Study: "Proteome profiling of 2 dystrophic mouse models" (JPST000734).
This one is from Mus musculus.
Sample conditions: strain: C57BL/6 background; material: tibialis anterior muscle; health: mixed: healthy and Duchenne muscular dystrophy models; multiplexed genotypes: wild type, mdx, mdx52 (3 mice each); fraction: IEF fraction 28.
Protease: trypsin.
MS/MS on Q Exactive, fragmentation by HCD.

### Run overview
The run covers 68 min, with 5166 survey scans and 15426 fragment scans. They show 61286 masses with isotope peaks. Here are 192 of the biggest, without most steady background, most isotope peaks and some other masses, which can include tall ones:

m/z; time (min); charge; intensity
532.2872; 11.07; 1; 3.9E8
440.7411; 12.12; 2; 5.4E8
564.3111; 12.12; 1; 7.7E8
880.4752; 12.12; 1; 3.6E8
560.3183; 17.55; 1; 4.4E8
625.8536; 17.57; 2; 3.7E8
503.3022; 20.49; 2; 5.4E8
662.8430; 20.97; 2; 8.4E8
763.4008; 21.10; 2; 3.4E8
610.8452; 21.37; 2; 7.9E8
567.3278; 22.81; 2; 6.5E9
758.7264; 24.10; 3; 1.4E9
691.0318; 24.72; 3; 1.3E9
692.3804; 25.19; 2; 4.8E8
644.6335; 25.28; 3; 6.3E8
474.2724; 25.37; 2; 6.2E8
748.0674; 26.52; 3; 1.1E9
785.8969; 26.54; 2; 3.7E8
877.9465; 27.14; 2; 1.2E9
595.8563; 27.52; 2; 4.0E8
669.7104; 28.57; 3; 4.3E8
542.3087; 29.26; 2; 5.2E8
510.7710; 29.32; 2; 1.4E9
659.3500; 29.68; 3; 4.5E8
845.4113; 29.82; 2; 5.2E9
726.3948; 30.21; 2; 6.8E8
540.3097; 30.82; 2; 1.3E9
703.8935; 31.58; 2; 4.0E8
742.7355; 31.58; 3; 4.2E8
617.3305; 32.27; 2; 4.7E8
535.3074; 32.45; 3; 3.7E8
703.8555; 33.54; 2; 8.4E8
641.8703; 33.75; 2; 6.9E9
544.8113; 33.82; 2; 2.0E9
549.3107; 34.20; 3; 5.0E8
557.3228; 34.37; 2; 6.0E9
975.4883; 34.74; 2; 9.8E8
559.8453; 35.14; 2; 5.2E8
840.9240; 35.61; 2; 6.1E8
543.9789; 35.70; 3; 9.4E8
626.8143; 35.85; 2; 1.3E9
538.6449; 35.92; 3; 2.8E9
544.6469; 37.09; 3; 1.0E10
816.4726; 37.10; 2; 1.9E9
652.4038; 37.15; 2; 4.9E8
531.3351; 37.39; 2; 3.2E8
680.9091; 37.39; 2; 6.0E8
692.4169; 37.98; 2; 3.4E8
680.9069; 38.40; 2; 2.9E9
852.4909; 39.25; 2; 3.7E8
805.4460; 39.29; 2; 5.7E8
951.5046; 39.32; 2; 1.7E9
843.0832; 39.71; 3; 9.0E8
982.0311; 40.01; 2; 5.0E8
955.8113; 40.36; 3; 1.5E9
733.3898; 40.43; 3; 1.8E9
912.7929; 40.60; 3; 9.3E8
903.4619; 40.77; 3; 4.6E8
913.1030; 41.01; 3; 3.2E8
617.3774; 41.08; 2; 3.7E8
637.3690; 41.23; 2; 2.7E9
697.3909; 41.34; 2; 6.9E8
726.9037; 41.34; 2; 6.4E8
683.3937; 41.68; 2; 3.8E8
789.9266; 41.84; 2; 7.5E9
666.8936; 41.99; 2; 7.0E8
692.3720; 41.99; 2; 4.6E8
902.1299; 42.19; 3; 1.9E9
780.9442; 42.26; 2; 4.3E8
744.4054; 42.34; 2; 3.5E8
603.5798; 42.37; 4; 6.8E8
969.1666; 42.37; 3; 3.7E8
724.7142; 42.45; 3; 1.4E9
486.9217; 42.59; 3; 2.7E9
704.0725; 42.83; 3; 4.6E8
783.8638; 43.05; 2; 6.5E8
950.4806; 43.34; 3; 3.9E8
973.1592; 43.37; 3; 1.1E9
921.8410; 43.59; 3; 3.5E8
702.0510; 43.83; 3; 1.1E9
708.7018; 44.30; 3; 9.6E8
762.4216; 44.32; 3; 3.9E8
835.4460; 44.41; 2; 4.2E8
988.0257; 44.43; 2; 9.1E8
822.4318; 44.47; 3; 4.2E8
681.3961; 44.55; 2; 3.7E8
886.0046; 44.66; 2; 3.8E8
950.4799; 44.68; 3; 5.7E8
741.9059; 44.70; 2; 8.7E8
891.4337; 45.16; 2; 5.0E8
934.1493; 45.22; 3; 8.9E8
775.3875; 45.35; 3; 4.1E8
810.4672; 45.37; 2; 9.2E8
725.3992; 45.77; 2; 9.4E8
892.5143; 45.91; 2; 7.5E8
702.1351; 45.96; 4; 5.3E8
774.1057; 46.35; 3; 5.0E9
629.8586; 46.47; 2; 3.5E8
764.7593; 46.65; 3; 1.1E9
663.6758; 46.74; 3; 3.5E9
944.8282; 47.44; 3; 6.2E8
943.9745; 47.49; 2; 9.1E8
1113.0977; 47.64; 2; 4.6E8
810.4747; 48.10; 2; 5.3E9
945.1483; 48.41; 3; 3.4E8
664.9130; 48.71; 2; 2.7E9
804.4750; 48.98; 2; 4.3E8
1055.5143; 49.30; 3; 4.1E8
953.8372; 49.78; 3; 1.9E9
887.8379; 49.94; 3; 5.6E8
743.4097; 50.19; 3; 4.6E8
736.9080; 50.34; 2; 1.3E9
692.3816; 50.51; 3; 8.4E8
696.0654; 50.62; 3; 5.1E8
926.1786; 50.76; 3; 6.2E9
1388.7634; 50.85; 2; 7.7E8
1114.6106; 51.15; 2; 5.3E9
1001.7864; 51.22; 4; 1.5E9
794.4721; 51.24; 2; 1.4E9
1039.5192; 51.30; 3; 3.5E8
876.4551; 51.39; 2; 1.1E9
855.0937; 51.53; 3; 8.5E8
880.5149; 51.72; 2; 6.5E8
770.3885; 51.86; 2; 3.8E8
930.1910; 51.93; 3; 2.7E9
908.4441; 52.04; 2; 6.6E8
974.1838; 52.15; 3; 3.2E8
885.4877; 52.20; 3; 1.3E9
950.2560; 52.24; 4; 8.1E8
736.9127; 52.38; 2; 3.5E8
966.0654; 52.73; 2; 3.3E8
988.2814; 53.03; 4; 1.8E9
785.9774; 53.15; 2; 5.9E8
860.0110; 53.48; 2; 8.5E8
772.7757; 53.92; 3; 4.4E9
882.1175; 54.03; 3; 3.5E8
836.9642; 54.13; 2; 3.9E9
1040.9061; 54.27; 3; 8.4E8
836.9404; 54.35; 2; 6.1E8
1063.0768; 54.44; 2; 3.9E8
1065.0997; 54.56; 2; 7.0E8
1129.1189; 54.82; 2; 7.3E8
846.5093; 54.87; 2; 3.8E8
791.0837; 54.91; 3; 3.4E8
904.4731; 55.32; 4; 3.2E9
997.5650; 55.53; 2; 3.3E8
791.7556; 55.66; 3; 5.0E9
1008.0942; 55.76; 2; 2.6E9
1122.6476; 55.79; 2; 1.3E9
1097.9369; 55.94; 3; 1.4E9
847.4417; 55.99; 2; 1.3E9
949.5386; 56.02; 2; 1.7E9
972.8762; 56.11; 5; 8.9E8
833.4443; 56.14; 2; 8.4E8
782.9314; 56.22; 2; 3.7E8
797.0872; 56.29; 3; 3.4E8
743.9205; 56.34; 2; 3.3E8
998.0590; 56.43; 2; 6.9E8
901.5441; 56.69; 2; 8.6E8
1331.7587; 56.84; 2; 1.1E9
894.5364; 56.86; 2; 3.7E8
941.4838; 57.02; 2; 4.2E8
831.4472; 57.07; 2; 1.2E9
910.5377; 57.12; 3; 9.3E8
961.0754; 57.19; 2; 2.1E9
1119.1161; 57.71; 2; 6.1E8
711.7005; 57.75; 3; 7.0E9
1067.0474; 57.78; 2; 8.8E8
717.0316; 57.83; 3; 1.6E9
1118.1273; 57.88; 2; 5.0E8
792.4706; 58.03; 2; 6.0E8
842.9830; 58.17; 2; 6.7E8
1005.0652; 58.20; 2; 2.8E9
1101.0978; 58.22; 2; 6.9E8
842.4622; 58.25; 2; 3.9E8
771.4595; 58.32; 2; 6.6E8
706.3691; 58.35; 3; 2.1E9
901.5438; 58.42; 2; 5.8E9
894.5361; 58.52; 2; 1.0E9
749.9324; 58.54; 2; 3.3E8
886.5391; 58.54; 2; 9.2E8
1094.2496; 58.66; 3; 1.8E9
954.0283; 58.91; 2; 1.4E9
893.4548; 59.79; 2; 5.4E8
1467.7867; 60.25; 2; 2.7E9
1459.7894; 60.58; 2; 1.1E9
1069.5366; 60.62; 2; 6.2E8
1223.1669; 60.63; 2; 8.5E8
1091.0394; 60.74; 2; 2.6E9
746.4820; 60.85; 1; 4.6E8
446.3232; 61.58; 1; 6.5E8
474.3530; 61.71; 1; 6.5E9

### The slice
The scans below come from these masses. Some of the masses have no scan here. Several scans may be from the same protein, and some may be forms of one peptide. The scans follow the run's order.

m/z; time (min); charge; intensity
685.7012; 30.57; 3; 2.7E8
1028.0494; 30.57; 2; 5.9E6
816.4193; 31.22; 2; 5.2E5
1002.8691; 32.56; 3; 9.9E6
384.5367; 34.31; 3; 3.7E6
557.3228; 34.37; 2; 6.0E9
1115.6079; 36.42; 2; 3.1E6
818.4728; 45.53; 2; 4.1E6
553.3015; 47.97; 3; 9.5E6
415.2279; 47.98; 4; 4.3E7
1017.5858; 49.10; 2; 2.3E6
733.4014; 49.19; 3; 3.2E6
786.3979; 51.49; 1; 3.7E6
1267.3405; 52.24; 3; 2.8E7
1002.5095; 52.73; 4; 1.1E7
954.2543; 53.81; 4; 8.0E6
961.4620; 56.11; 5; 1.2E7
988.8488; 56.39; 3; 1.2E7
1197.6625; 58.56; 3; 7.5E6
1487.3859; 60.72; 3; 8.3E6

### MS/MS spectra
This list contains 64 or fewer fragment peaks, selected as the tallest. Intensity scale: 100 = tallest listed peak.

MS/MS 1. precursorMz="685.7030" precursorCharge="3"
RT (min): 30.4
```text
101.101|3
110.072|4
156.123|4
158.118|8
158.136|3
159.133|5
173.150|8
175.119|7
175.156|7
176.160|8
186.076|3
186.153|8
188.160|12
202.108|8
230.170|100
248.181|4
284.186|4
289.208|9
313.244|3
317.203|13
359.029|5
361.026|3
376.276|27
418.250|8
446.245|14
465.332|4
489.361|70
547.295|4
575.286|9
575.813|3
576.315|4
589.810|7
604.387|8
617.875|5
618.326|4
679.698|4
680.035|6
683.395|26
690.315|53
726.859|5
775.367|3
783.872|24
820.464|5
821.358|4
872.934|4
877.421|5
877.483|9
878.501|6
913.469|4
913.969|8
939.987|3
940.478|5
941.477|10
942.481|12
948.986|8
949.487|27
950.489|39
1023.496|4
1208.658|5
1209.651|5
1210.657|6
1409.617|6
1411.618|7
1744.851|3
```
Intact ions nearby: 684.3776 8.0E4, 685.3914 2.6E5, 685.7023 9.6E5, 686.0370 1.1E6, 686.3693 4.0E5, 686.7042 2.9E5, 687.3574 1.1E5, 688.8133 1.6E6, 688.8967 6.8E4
Peak labels: y(1) 376.276, y(2) 489.361, y(3) 604.387, y(5) 820.464, y(6) 877.483, y(7)^2+ 617.875, y(8)^2+ 683.395, b(1) 317.203, b(2) 446.245, b(3) 575.286, b(4) 690.315, b(5) 821.358, b(6)^2+ 589.810, b(7)^2+ 618.326, b(10)^2+ 783.872, a(1) 289.208, a(2) 418.250, a(3) 547.295, precursor-H2O^3+ 679.698, cleaved tag 230.170, precursor-H2O^3+ M+1 680.035
Ranking:
#1 [+229.1629]-SEEDMK[+229.1629]GSEDLK[+229.1629], 99%
Protein: Myoglobin (Mb, P04247)

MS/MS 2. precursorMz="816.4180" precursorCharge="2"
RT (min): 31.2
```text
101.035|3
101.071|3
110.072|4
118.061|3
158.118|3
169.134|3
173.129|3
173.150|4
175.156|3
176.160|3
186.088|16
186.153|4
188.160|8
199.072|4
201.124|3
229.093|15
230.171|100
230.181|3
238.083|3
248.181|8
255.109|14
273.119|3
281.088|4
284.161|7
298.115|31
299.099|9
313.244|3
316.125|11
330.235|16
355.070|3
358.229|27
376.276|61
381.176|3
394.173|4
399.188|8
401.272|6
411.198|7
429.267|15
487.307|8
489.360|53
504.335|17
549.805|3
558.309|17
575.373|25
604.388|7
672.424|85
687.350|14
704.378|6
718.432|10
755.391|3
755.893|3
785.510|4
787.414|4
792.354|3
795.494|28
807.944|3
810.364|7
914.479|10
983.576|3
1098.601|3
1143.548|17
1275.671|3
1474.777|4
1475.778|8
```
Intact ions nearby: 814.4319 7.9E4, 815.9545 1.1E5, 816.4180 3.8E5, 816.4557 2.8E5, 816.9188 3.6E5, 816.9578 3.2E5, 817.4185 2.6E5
Peak labels: no assignments
Ranking: none found
A peptide near this m/z would explain some peaks: [+229.1629]-QAEEQVNDLK[+229.1629] (2+), giving y(1) 376.276, b(2) 429.267, y(2) 489.360, b(3) 558.309, y(3) 604.388, b(4) 687.350, y(4) 718.432, b(6) 914.479, b(8) 1143.548

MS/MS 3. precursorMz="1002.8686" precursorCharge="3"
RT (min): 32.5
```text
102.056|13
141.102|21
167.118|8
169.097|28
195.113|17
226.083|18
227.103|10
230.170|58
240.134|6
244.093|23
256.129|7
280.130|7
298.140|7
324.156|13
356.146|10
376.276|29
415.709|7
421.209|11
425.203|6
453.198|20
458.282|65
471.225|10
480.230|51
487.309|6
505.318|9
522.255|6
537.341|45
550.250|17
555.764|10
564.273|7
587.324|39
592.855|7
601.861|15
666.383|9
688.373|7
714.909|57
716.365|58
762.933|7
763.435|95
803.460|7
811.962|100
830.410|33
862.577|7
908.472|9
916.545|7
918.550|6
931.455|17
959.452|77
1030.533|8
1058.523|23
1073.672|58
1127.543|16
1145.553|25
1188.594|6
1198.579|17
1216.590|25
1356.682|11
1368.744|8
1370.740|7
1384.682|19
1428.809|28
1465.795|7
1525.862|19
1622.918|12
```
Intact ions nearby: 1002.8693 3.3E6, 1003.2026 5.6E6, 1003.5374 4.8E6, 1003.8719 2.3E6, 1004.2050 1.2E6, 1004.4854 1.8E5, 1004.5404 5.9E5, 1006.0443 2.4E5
Peak labels: y(1) 376.276, y(2) 505.318, y(3) 862.577, y(5) 1073.672, y(5)^2+ 537.341, y(6)^2+ 601.861, y(7)^2+ 666.383, y(8) 1428.809, y(8)^2+ 714.909, y(9) 1525.862, y(9)^2+ 763.435, y(10) 1622.918, y(10)^2+ 811.962, b(1) 458.282, b(2) 587.324, b(3) 716.365, b(4) 830.410, b(4)^2+ 415.709, b(5) 959.452, b(5)^2+ 480.230, b(6) 1058.523, b(7) 1145.553, b(8) 1216.590, b(10) 1384.682, y(2)-H2O 487.309, y(6)-H2O^2+ 592.855, b(5)-H2O^2+ 471.225, b(7)-H2O 1127.543, b(7)-H2O^2+ 564.273, b(8)-H2O 1198.579, a(3) 688.373, a(5) 931.455, a(6) 1030.533, a(8) 1188.594, a(10) 1356.682, internal AP-CO 141.102, internal PP-CO 167.118, internal AP 169.097, internal PP 195.113, internal EN-H2O 226.083, internal PE 227.103, internal APA 240.134, internal EN 244.093, internal SAP 256.129, internal PPE 324.156, internal PEE 356.146, internal PPPE 421.209, internal PPEE 453.198, internal PPPEE 550.250, Imm-E 102.056, cleaved tag 230.170
Ranking:
#1 [+229.1629]-K[+100.0160]EENEVSAPAPPPEEPNK[+229.1629]EK[+229.1629], 90%
Protein: Myosin-binding protein C, slow-type (Mybpc1, Q6P6L5)

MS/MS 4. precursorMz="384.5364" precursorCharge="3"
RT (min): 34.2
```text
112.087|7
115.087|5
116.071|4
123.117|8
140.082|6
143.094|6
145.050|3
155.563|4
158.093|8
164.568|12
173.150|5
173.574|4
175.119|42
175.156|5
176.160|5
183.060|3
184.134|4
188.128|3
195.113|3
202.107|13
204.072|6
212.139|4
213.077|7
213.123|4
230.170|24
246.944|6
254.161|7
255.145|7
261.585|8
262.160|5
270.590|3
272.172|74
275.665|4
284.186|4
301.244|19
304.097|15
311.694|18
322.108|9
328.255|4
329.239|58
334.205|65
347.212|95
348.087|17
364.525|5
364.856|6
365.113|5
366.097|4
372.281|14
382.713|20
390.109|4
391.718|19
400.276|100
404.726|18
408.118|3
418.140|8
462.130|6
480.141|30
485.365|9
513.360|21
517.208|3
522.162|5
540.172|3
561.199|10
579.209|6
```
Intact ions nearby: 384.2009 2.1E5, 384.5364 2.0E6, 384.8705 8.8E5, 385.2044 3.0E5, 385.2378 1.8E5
Peak labels: y(1) 175.119, y(2) 272.172, y(3)^2+ 213.077, y(4) 540.172, y(4)^2+ 270.590, b(1) 329.239, b(2) 400.276, b(3) 513.360, y(1)-NH3 158.093, y(2)-H2O 254.161, y(2)-NH3 255.145, y(3)-NH3 408.118, y(3)-H2O^2+ 204.072, y(4)-H2O 522.162, y(4)-H2O^2+ 261.585, a(1) 301.244, a(2) 372.281, a(3) 485.365, Imm-R-NH3 112.087, cleaved tag 230.170
Ranking:
#1 [+229.1629]-VAIVDDPR plus a calcium ion in place of two protons (+37.947 Da), site not determined, 90%
Protein: Myosin-binding protein C, slow-type (Mybpc1, Q6P6L5)

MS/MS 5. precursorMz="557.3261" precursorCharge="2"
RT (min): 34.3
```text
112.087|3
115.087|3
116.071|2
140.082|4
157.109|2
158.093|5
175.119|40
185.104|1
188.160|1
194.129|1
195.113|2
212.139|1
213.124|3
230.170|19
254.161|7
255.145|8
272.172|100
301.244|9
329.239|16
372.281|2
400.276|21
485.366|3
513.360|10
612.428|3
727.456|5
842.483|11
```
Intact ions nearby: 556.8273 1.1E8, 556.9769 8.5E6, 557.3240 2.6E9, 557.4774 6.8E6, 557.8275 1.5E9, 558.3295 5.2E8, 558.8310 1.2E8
Against scan 4, the neutral mass is about 37.95 Da lighter. The peaks in common include scan 4's b(1), b(2), b(3), y(1) and y(2).
Peak labels: y(1) 175.119, y(2) 272.172, b(1) 329.239, b(2) 400.276, b(3) 513.360, b(4) 612.428, b(5) 727.456, b(6) 842.483, y(1)-H2O 157.109, y(1)-NH3 158.093, y(2)-H2O 254.161, y(2)-NH3 255.145, a(1) 301.244, a(2) 372.281, a(3) 485.366, Imm-R-NH3 112.087, cleaved tag 230.170
Ranking:
#1 [+229.1629]-VAIVDDPR, 99%
Protein: Myosin-binding protein C, slow-type (Mybpc1, Q6P6L5)

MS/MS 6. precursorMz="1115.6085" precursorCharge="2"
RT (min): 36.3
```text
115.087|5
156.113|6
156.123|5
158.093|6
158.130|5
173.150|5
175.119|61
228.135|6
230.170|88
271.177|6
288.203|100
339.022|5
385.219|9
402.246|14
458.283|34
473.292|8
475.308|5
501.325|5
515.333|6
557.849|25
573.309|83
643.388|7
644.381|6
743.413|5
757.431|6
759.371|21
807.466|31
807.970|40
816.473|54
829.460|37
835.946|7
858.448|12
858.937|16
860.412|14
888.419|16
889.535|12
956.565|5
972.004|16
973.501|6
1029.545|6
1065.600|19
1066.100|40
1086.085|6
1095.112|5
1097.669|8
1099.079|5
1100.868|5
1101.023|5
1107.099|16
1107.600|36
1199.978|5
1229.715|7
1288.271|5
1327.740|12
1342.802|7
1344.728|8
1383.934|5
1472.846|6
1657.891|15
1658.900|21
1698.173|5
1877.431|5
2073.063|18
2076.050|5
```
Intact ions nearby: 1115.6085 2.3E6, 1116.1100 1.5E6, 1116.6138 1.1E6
Peak labels: y(1) 175.119, y(2) 288.203, y(3) 402.246, y(4) 515.333, y(5) 643.388, y(6) 757.431, y(7)^2+ 557.849, y(8) 1229.715, y(9) 1342.802, y(12)^2+ 829.460, b(1) 458.283, b(2) 573.309, b(4) 759.371, b(5) 888.419, b(10)^2+ 858.448, b(12)^2+ 972.004, y(1)-NH3 158.093, y(2)-NH3 271.177, y(3)-NH3 385.219, y(7)-NH3 1097.669, precursor-NH3^2+ 1107.099, internal IN 228.135, internal DK[+229.1629] 473.292, cleaved tag 230.170, precursor-NH3^2+ M+1 1107.600
Ranking:
#1 [+229.1629]-K[+100.0160]DGEEIDK[+229.1629]NQINIR, 90%
Protein: Myosin-binding protein C, slow-type (Mybpc1, Q6P6L5)

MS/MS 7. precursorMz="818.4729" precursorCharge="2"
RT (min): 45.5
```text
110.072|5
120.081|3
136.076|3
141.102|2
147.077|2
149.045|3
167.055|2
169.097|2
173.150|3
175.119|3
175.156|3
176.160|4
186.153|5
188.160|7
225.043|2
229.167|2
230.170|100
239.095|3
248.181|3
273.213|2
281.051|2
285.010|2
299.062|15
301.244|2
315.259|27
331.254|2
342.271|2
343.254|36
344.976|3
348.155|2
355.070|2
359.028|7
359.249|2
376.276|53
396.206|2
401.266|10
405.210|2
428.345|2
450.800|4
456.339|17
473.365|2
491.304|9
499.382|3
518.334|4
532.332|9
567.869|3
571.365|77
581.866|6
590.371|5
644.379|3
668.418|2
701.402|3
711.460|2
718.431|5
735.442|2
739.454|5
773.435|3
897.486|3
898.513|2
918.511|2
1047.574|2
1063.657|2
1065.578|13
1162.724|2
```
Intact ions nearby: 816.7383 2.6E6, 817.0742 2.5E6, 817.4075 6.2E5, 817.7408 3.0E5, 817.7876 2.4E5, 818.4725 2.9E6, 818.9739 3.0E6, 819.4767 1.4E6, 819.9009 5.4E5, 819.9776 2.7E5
Peak labels: no assignments
Ranking: unidentified

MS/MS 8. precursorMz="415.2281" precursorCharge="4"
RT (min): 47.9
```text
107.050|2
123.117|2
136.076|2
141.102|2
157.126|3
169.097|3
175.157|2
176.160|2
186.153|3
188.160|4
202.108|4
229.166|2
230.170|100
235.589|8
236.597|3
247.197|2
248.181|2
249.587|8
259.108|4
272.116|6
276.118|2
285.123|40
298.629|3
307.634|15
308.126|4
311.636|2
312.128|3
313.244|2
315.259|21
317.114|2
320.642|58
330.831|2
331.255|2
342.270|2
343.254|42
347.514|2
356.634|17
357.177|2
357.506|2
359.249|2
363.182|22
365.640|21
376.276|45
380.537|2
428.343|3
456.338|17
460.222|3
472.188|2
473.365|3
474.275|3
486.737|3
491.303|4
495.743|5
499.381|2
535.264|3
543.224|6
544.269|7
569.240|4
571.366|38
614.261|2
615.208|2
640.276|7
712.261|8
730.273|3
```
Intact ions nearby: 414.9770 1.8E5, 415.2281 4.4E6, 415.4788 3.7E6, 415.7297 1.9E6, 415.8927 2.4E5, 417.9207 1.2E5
Peak labels: y(1) 376.276, y(5)^2+ 460.222, y(6)^2+ 495.743, y(7)^2+ 544.269, b(1) 343.254, b(2) 456.338, b(3) 571.366, y(1)-NH3 359.249, y(6)-H2O^2+ 486.737, y(7)-H2O^2+ 535.264, a(1) 315.259, a(2) 428.343, internal PAYQVD[+37.9469] 712.261, Imm-Y 136.076, cleaved tag 230.170
Ranking:
#1 [+229.1629]-ILDPAYQVDK[+229.1629] and a calcium ion in place of two protons (+37.947 Da), position not fixed by the fragments, 90%
Protein: Myosin-binding protein C, slow-type (Mybpc1, Q6P6L5)

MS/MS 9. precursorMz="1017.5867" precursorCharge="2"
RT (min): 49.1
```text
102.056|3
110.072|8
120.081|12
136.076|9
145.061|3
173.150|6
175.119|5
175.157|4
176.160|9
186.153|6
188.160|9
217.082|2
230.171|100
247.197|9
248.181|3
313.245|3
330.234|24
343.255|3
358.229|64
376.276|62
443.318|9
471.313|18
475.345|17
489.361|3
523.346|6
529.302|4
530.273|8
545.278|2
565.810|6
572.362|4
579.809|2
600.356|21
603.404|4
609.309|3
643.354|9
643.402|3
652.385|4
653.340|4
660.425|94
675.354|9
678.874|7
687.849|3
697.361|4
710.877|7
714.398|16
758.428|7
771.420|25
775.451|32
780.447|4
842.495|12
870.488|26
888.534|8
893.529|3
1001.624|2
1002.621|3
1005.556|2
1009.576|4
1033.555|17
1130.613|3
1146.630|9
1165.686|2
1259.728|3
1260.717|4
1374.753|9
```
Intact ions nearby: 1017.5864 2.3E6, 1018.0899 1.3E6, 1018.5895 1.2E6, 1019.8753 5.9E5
Peak labels: y(1) 376.276, y(2) 475.345, y(3) 603.404, y(4) 660.425, y(5) 775.451, y(6) 888.534, y(7) 1001.624, b(1) 358.229, b(2) 471.313, b(3) 600.356, b(4) 714.398, b(5) 771.420, b(6) 870.488, b(7) 1033.555, b(8) 1146.630, b(9) 1259.728, b(10) 1374.753, y(4)-NH3 643.402, y(5)-NH3 758.428, a(1) 330.234, a(2) 443.318, a(3) 572.362, a(6) 842.495, a(7) 1005.556, Imm-E 102.056, Imm-Y 136.076, cleaved tag 230.171
Ranking:
#1 [+229.1629]-QIENGVYLIN[+0.9840]GQVK[+229.1629], 99%
Protein: Protein odr-4 homolog (Odr4, Q4PJX1)

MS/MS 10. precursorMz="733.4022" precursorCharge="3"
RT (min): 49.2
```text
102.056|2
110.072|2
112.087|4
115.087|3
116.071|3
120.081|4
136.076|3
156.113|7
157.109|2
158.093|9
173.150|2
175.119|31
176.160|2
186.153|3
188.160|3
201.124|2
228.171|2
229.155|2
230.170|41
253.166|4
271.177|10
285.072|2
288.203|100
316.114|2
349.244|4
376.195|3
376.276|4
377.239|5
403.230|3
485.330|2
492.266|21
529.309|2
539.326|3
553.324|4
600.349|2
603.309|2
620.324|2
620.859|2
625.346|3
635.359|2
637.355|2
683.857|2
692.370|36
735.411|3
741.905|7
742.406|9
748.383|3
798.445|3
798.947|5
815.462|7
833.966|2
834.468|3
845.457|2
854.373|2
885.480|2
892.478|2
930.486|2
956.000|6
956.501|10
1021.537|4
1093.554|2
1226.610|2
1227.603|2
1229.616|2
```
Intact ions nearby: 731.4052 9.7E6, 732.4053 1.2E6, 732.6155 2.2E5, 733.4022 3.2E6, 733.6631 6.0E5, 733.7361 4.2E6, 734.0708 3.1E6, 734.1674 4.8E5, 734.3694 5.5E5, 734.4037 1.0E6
Peak labels: y(1) 175.119, y(2) 288.203, y(3) 403.230, y(5) 603.309, y(7) 815.462, y(8) 930.486, y(9) 1093.554, b(1) 377.239, b(2) 492.266, b(3) 620.324, b(4) 748.383, b(5)^2+ 553.324, b(7)^2+ 692.370, b(8)^2+ 741.905, b(9)^2+ 798.445, b(10)^2+ 833.966, b(12)^2+ 956.000, y(1)-H2O 157.109, y(1)-NH3 158.093, y(2)-NH3 271.177, y(12)-NH3^2+ 845.457, b(7)-NH3^2+ 683.857, a(1) 349.244, internal AED 316.114, Imm-E 102.056, Imm-R-NH3 112.087, Imm-F 120.081, Imm-Y 136.076, cleaved tag 230.170, b(8)^2+ M+1 742.406, b(9)^2+ M+1 798.947, b(10)^2+ M+1 834.468, b(12)^2+ M+1 956.501
Ranking:
#1 [+229.1629]-FDQQK[+229.1629]YDVIAEDLR, 99%
Protein: Leucine-rich repeat-containing protein 14B (Lrrc14b, Q3UJB3)

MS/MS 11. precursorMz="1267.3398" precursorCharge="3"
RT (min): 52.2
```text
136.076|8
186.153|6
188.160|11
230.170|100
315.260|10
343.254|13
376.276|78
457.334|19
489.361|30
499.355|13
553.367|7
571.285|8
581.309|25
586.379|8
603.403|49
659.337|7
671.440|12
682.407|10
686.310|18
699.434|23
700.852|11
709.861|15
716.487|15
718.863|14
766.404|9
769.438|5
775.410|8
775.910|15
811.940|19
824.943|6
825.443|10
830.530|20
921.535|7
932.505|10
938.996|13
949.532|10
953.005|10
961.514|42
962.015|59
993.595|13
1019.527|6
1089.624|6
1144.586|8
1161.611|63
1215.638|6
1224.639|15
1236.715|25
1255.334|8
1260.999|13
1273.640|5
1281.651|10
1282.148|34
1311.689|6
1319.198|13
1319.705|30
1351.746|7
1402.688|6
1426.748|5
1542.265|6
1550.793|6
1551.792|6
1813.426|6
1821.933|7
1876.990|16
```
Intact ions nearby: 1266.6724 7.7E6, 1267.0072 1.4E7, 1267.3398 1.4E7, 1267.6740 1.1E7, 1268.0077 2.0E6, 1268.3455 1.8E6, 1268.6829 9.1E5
Peak labels: y(1) 376.276, y(2) 489.361, y(3) 603.403, y(4) 716.487, y(5) 830.530, y(6) 993.595, y(9) 1236.715, y(10) 1351.746, y(12)^2+ 811.940, y(15)^2+ 961.514, y(22)^2+ 1319.198, b(1) 343.254, b(2) 499.355, b(4) 699.434, b(6) 949.532, b(8) 1161.611, b(8)^2+ 581.309, b(11)^2+ 718.863, b(12)^2+ 775.410, b(13)^2+ 824.943, b(15) 1876.990, b(15)^2+ 938.996, b(21)^2+ 1281.651, y(3)-NH3 586.379, y(15)-NH3^2+ 953.005, b(3)-NH3 553.367, b(4)-NH3 682.407, b(5)-NH3 769.438, b(6)-NH3 932.505, b(8)-NH3 1144.586, b(10)-H2O^2+ 659.337, b(11)-H2O^2+ 709.861, b(12)-H2O^2+ 766.404, a(1) 315.260, a(4) 671.440, a(6) 921.535, precursor-NH3^3+ 1260.999, Imm-Y 136.076, cleaved tag 230.170, b(12)^2+ M+1 775.910, b(13)^2+ M+1 825.443, y(15)^2+ M+1 962.015, b(21)^2+ M+1 1282.148, y(22)^2+ M+1 1319.705
Ranking:
#1 [+229.1629]-IRAESYPDSSTLVIDVAERDDSGVYNINLK[+229.1629] isolated at M+2, 99%
Protein: Myosin-binding protein C, slow-type (Mybpc1, Q6P6L5)

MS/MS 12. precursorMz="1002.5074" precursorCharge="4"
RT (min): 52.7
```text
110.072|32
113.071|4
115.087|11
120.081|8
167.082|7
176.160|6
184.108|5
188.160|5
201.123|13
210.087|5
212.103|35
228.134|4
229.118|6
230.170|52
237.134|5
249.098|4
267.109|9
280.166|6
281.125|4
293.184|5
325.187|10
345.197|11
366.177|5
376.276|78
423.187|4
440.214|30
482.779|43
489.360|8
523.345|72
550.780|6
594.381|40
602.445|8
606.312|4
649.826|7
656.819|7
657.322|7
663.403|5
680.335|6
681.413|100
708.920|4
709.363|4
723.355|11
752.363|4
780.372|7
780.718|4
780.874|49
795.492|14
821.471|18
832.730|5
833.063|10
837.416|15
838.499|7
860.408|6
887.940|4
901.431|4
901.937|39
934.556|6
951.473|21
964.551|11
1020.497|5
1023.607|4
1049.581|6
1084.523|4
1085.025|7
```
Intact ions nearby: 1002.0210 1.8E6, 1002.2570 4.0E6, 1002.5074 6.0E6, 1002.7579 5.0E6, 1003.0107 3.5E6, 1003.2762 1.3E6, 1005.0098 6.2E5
Peak labels: y(1) 376.276, y(2) 523.345, y(3) 594.381, y(4) 681.413, b(1) 345.197, b(4) 964.551, b(4)^2+ 482.779, b(6)^2+ 606.312, b(7)^2+ 649.826, b(8)^2+ 723.355, b(9)^2+ 780.874, b(10)^2+ 837.416, b(11)^2+ 901.937, b(12)^2+ 951.473, b(13)^3+ 680.335, b(14)^2+ 1084.523, b(15)^3+ 752.363, y(4)-H2O 663.403, internal DL-CO 201.123, internal DL 229.118, internal VH 237.134, internal HE-H2O 249.098, internal HE 267.109, internal EVH 366.177, Imm-H 110.072, Imm-F 120.081, cleaved tag 230.170, b(14)^2+ M+1 1085.025
Ranking:
#1 [+229.1629]-DK[+229.1629]FDSC[+57.0215]SFDLEVHESTGTTPN[+0.9840]IDIRSAFK[+229.1629] isolated at M+2, 50%
#2 [+229.1629]-DK[+229.1629]FDSC[+57.0215]SFDLEVHESTGTTPNIDIRSAFK[+229.1629] isolated at M+3, 35%
Deamidation and a 13C precursor both add about 1 Da.
Protein: Myosin-binding protein C, slow-type (Mybpc1, Q6P6L5)

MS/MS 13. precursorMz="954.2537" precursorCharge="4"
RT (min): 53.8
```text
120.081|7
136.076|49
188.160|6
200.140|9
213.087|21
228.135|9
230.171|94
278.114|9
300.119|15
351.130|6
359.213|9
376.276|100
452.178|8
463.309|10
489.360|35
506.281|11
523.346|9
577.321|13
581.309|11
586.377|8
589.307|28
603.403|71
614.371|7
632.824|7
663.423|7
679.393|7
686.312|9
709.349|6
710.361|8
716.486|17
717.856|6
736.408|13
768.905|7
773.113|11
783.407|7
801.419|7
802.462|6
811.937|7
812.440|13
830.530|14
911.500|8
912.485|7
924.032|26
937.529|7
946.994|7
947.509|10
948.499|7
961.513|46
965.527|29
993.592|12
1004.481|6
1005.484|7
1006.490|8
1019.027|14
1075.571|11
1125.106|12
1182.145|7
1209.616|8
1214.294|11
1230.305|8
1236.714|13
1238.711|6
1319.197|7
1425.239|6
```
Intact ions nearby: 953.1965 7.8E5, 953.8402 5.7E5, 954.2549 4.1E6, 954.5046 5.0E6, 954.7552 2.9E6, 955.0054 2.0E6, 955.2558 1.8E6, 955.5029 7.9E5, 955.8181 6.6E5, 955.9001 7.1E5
Peak labels: no assignments
Ranking: unidentified

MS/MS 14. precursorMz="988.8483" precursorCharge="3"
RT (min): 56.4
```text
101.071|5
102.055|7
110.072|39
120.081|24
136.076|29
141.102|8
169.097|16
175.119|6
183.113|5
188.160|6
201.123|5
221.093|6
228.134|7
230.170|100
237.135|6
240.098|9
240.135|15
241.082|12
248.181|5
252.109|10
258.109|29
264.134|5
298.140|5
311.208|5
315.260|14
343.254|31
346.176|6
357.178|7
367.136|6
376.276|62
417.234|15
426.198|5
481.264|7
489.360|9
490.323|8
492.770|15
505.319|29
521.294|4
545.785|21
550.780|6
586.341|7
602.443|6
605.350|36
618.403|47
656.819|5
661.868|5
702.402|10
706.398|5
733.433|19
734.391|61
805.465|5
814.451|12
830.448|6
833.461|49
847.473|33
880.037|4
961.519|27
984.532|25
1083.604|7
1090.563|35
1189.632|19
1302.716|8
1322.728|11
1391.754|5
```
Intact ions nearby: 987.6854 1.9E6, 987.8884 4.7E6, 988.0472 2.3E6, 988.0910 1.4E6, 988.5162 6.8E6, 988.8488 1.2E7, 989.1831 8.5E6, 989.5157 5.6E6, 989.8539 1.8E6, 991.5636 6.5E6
Peak labels: y(1) 376.276, y(2) 505.319, y(3) 618.403, b(1) 343.254, b(4) 702.402, a(1) 315.260, internal PAE 298.140, Imm-E 102.055, Imm-H 110.072, Imm-F 120.081, Imm-Y 136.076, cleaved tag 230.170
Ranking:
#1 [+229.1629]-IPFDLM[+15.9949]DTVPAEQ[+0.9840]LYETHLEK[+229.1629], 20%
#2 [+229.1629]-QVRDQQNLPYGVTPASPSGHSQGRR, 15%
Protein: Rho GTPase-activating protein 35 (Arhgap35, Q91YM2), if the peptide is right

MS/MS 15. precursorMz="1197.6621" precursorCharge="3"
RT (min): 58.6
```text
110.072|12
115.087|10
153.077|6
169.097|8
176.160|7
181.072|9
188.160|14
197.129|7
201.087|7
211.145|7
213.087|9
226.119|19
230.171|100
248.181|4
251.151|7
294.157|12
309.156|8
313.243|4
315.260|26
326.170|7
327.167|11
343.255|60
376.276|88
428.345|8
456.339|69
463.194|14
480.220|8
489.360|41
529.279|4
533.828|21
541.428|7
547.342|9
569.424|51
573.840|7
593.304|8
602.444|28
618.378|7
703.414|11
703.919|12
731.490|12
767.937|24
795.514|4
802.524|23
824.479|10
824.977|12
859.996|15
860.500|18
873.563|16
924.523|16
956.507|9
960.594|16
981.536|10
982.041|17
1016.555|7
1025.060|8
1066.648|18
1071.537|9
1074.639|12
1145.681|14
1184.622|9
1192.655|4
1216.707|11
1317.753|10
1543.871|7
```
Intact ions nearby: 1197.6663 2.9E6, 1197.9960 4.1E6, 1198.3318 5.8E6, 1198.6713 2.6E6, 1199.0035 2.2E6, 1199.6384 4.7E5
Peak labels: y(1) 376.276, y(2) 489.360, y(3) 602.444, y(4) 731.490, y(5) 802.524, y(6) 873.563, y(7) 960.594, y(8) 1074.639, y(9) 1145.681, y(10) 1216.707, y(11) 1317.753, b(1) 343.255, b(2) 456.339, b(3) 569.424, b(5) 795.514, b(7) 1066.648, b(7)^2+ 533.828, b(10)^2+ 703.414, b(11)^2+ 767.937, b(12)^2+ 824.479, b(13)^2+ 859.996, b(14)^2+ 924.523, b(15)^2+ 981.536, b(16)^2+ 1025.060, b(8)-NH3^2+ 573.840, b(16)-NH3^2+ 1016.555, a(1) 315.260, a(2) 428.345, a(3) 541.428, internal AE 201.087, internal IP 211.145, internal DP 213.087, internal PQ 226.119, internal PQT-H2O 309.156, internal DPL 326.170, internal PQT 327.167, cleaved tag 230.171, b(10)^2+ M+1 703.919, b(12)^2+ M+1 824.977, b(13)^2+ M+1 860.500, b(15)^2+ M+1 982.041
Ranking:
#1 [+229.1629]-LLIPERDPLEEIAENSPQTAANSAAELLK[+229.1629], 99%
Protein: Tensin-3 (Tns3, Q5SSZ5)

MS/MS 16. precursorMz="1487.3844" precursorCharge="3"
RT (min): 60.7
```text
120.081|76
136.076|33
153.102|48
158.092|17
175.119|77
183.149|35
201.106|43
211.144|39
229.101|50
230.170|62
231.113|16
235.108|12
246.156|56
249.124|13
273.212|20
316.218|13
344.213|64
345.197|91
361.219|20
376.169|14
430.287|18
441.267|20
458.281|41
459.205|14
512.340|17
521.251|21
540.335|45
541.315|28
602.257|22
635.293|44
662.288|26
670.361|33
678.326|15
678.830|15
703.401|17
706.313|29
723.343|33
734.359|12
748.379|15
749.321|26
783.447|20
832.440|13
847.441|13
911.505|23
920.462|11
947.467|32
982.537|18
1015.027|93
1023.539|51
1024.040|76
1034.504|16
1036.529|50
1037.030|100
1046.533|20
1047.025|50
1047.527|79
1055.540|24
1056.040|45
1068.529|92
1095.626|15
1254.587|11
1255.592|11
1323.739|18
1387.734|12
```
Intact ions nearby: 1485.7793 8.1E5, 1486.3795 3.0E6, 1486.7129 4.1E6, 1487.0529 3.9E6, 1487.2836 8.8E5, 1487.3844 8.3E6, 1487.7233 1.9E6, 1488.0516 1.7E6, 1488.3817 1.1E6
Peak labels: y(1) 175.119, y(3) 361.219, y(4) 521.251, y(5) 635.293, y(6) 748.379, y(8) 920.462, y(9) 1034.504, y(11) 1254.587, b(1) 344.213, b(2) 441.267, b(3) 540.335, b(4) 703.401, b(5) 832.440, b(6) 947.467, y(1)-NH3 158.092, a(1) 316.218, a(3) 512.340, internal PMF 376.169, Imm-F 120.081, Imm-Y 136.076, cleaved tag 230.170, y(11) M+1 1255.592
Ranking:
#1 [+229.1629]-NPVYEDFNFTEAPMFTQPLVN[+0.9840]TYAIAGYNATLNC[+57.0215]SVR isolated at M+2, 50%
#2 [+229.1629]-NPVYEDFN[+0.9840]FTEAPMFTQPLVNTYAIAGYNATLNC[+57.0215]SVR isolated at M+2, 15%
#3 [+229.1629]-NPVYEDFNFTEAPMFTQ[+0.9840]PLVNTYAIAGYNATLNC[+57.0215]SVR isolated at M+2, 15%
#4 [+229.1629]-NPVYEDFNFTEAPMFTQPLVNTYAIAGYNATLNC[+57.0215]SVR isolated at M+3, 10%
Deamidation and a 13C precursor both add about 1 Da.
Protein: Myosin-binding protein C, slow-type (Mybpc1, Q6P6L5)

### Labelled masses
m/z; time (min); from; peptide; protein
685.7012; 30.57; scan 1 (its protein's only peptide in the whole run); [+229.1629]-SEEDMK[+229.1629]GSEDLK[+229.1629]; Mb (rests on one peptide)
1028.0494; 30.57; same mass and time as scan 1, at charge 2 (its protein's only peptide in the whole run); [+229.1629]-SEEDMK[+229.1629]GSEDLK[+229.1629]; Mb (rests on one peptide)
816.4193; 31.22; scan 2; unknown; -
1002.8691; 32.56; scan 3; [+229.1629]-K[+100.0160]EENEVSAPAPPPEEPNK[+229.1629]EK[+229.1629]; Mybpc1
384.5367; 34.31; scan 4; [+229.1629]-VAIVDDPR + a calcium ion in place of two protons (+37.947 Da) (site open); Mybpc1
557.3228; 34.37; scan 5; [+229.1629]-VAIVDDPR; Mybpc1
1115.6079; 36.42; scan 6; [+229.1629]-K[+100.0160]DGEEIDK[+229.1629]NQINIR; Mybpc1
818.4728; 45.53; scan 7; unknown; -
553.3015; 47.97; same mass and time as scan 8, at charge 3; [+229.1629]-ILDPAYQVDK[+229.1629] plus a calcium ion in place of two protons (+37.947 Da), site not determined; Mybpc1
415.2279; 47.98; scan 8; [+229.1629]-ILDPAYQVDK[+229.1629] and a calcium ion in place of two protons (+37.947 Da), position not fixed by the fragments; Mybpc1
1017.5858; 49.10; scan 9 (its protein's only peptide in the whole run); [+229.1629]-QIENGVYLIN[+0.9840]GQVK[+229.1629]; Odr4 (rests on one peptide)
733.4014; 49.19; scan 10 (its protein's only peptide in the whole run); [+229.1629]-FDQQK[+229.1629]YDVIAEDLR; Lrrc14b (rests on one peptide)
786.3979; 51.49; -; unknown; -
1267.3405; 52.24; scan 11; [+229.1629]-IRAESYPDSSTLVIDVAERDDSGVYNINLK[+229.1629] isolated at M+2; Mybpc1
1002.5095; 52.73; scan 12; [+229.1629]-DK[+229.1629]FDSC[+57.0215]SFDLEVHESTGTTPN[+0.9840]IDIRSAFK[+229.1629] isolated at M+2 (uncertain); Mybpc1
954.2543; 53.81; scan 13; unknown; -
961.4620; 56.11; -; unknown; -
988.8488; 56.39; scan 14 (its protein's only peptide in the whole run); [+229.1629]-IPFDLM[+15.9949]DTVPAEQ[+0.9840]LYETHLEK[+229.1629] (only a guess); Arhgap35, if the peptide is right (rests on one peptide)
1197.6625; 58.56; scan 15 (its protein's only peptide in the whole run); [+229.1629]-LLIPERDPLEEIAENSPQTAANSAAELLK[+229.1629]; Tns3 (rests on one peptide)
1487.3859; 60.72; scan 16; [+229.1629]-NPVYEDFNFTEAPMFTQPLVN[+0.9840]TYAIAGYNATLNC[+57.0215]SVR isolated at M+2 (uncertain); Mybpc1

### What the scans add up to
- Scans 3, 4, 5, 6, 8, 11, 12 and 16: 7 peptides of Myosin-binding protein C, slow-type (Mybpc1, Q6P6L5). These scans cover residues 7-26, 149-177, 258-267, 574-603, 858-871, 1018-1054 and 1068-1075 of its 1124 residues.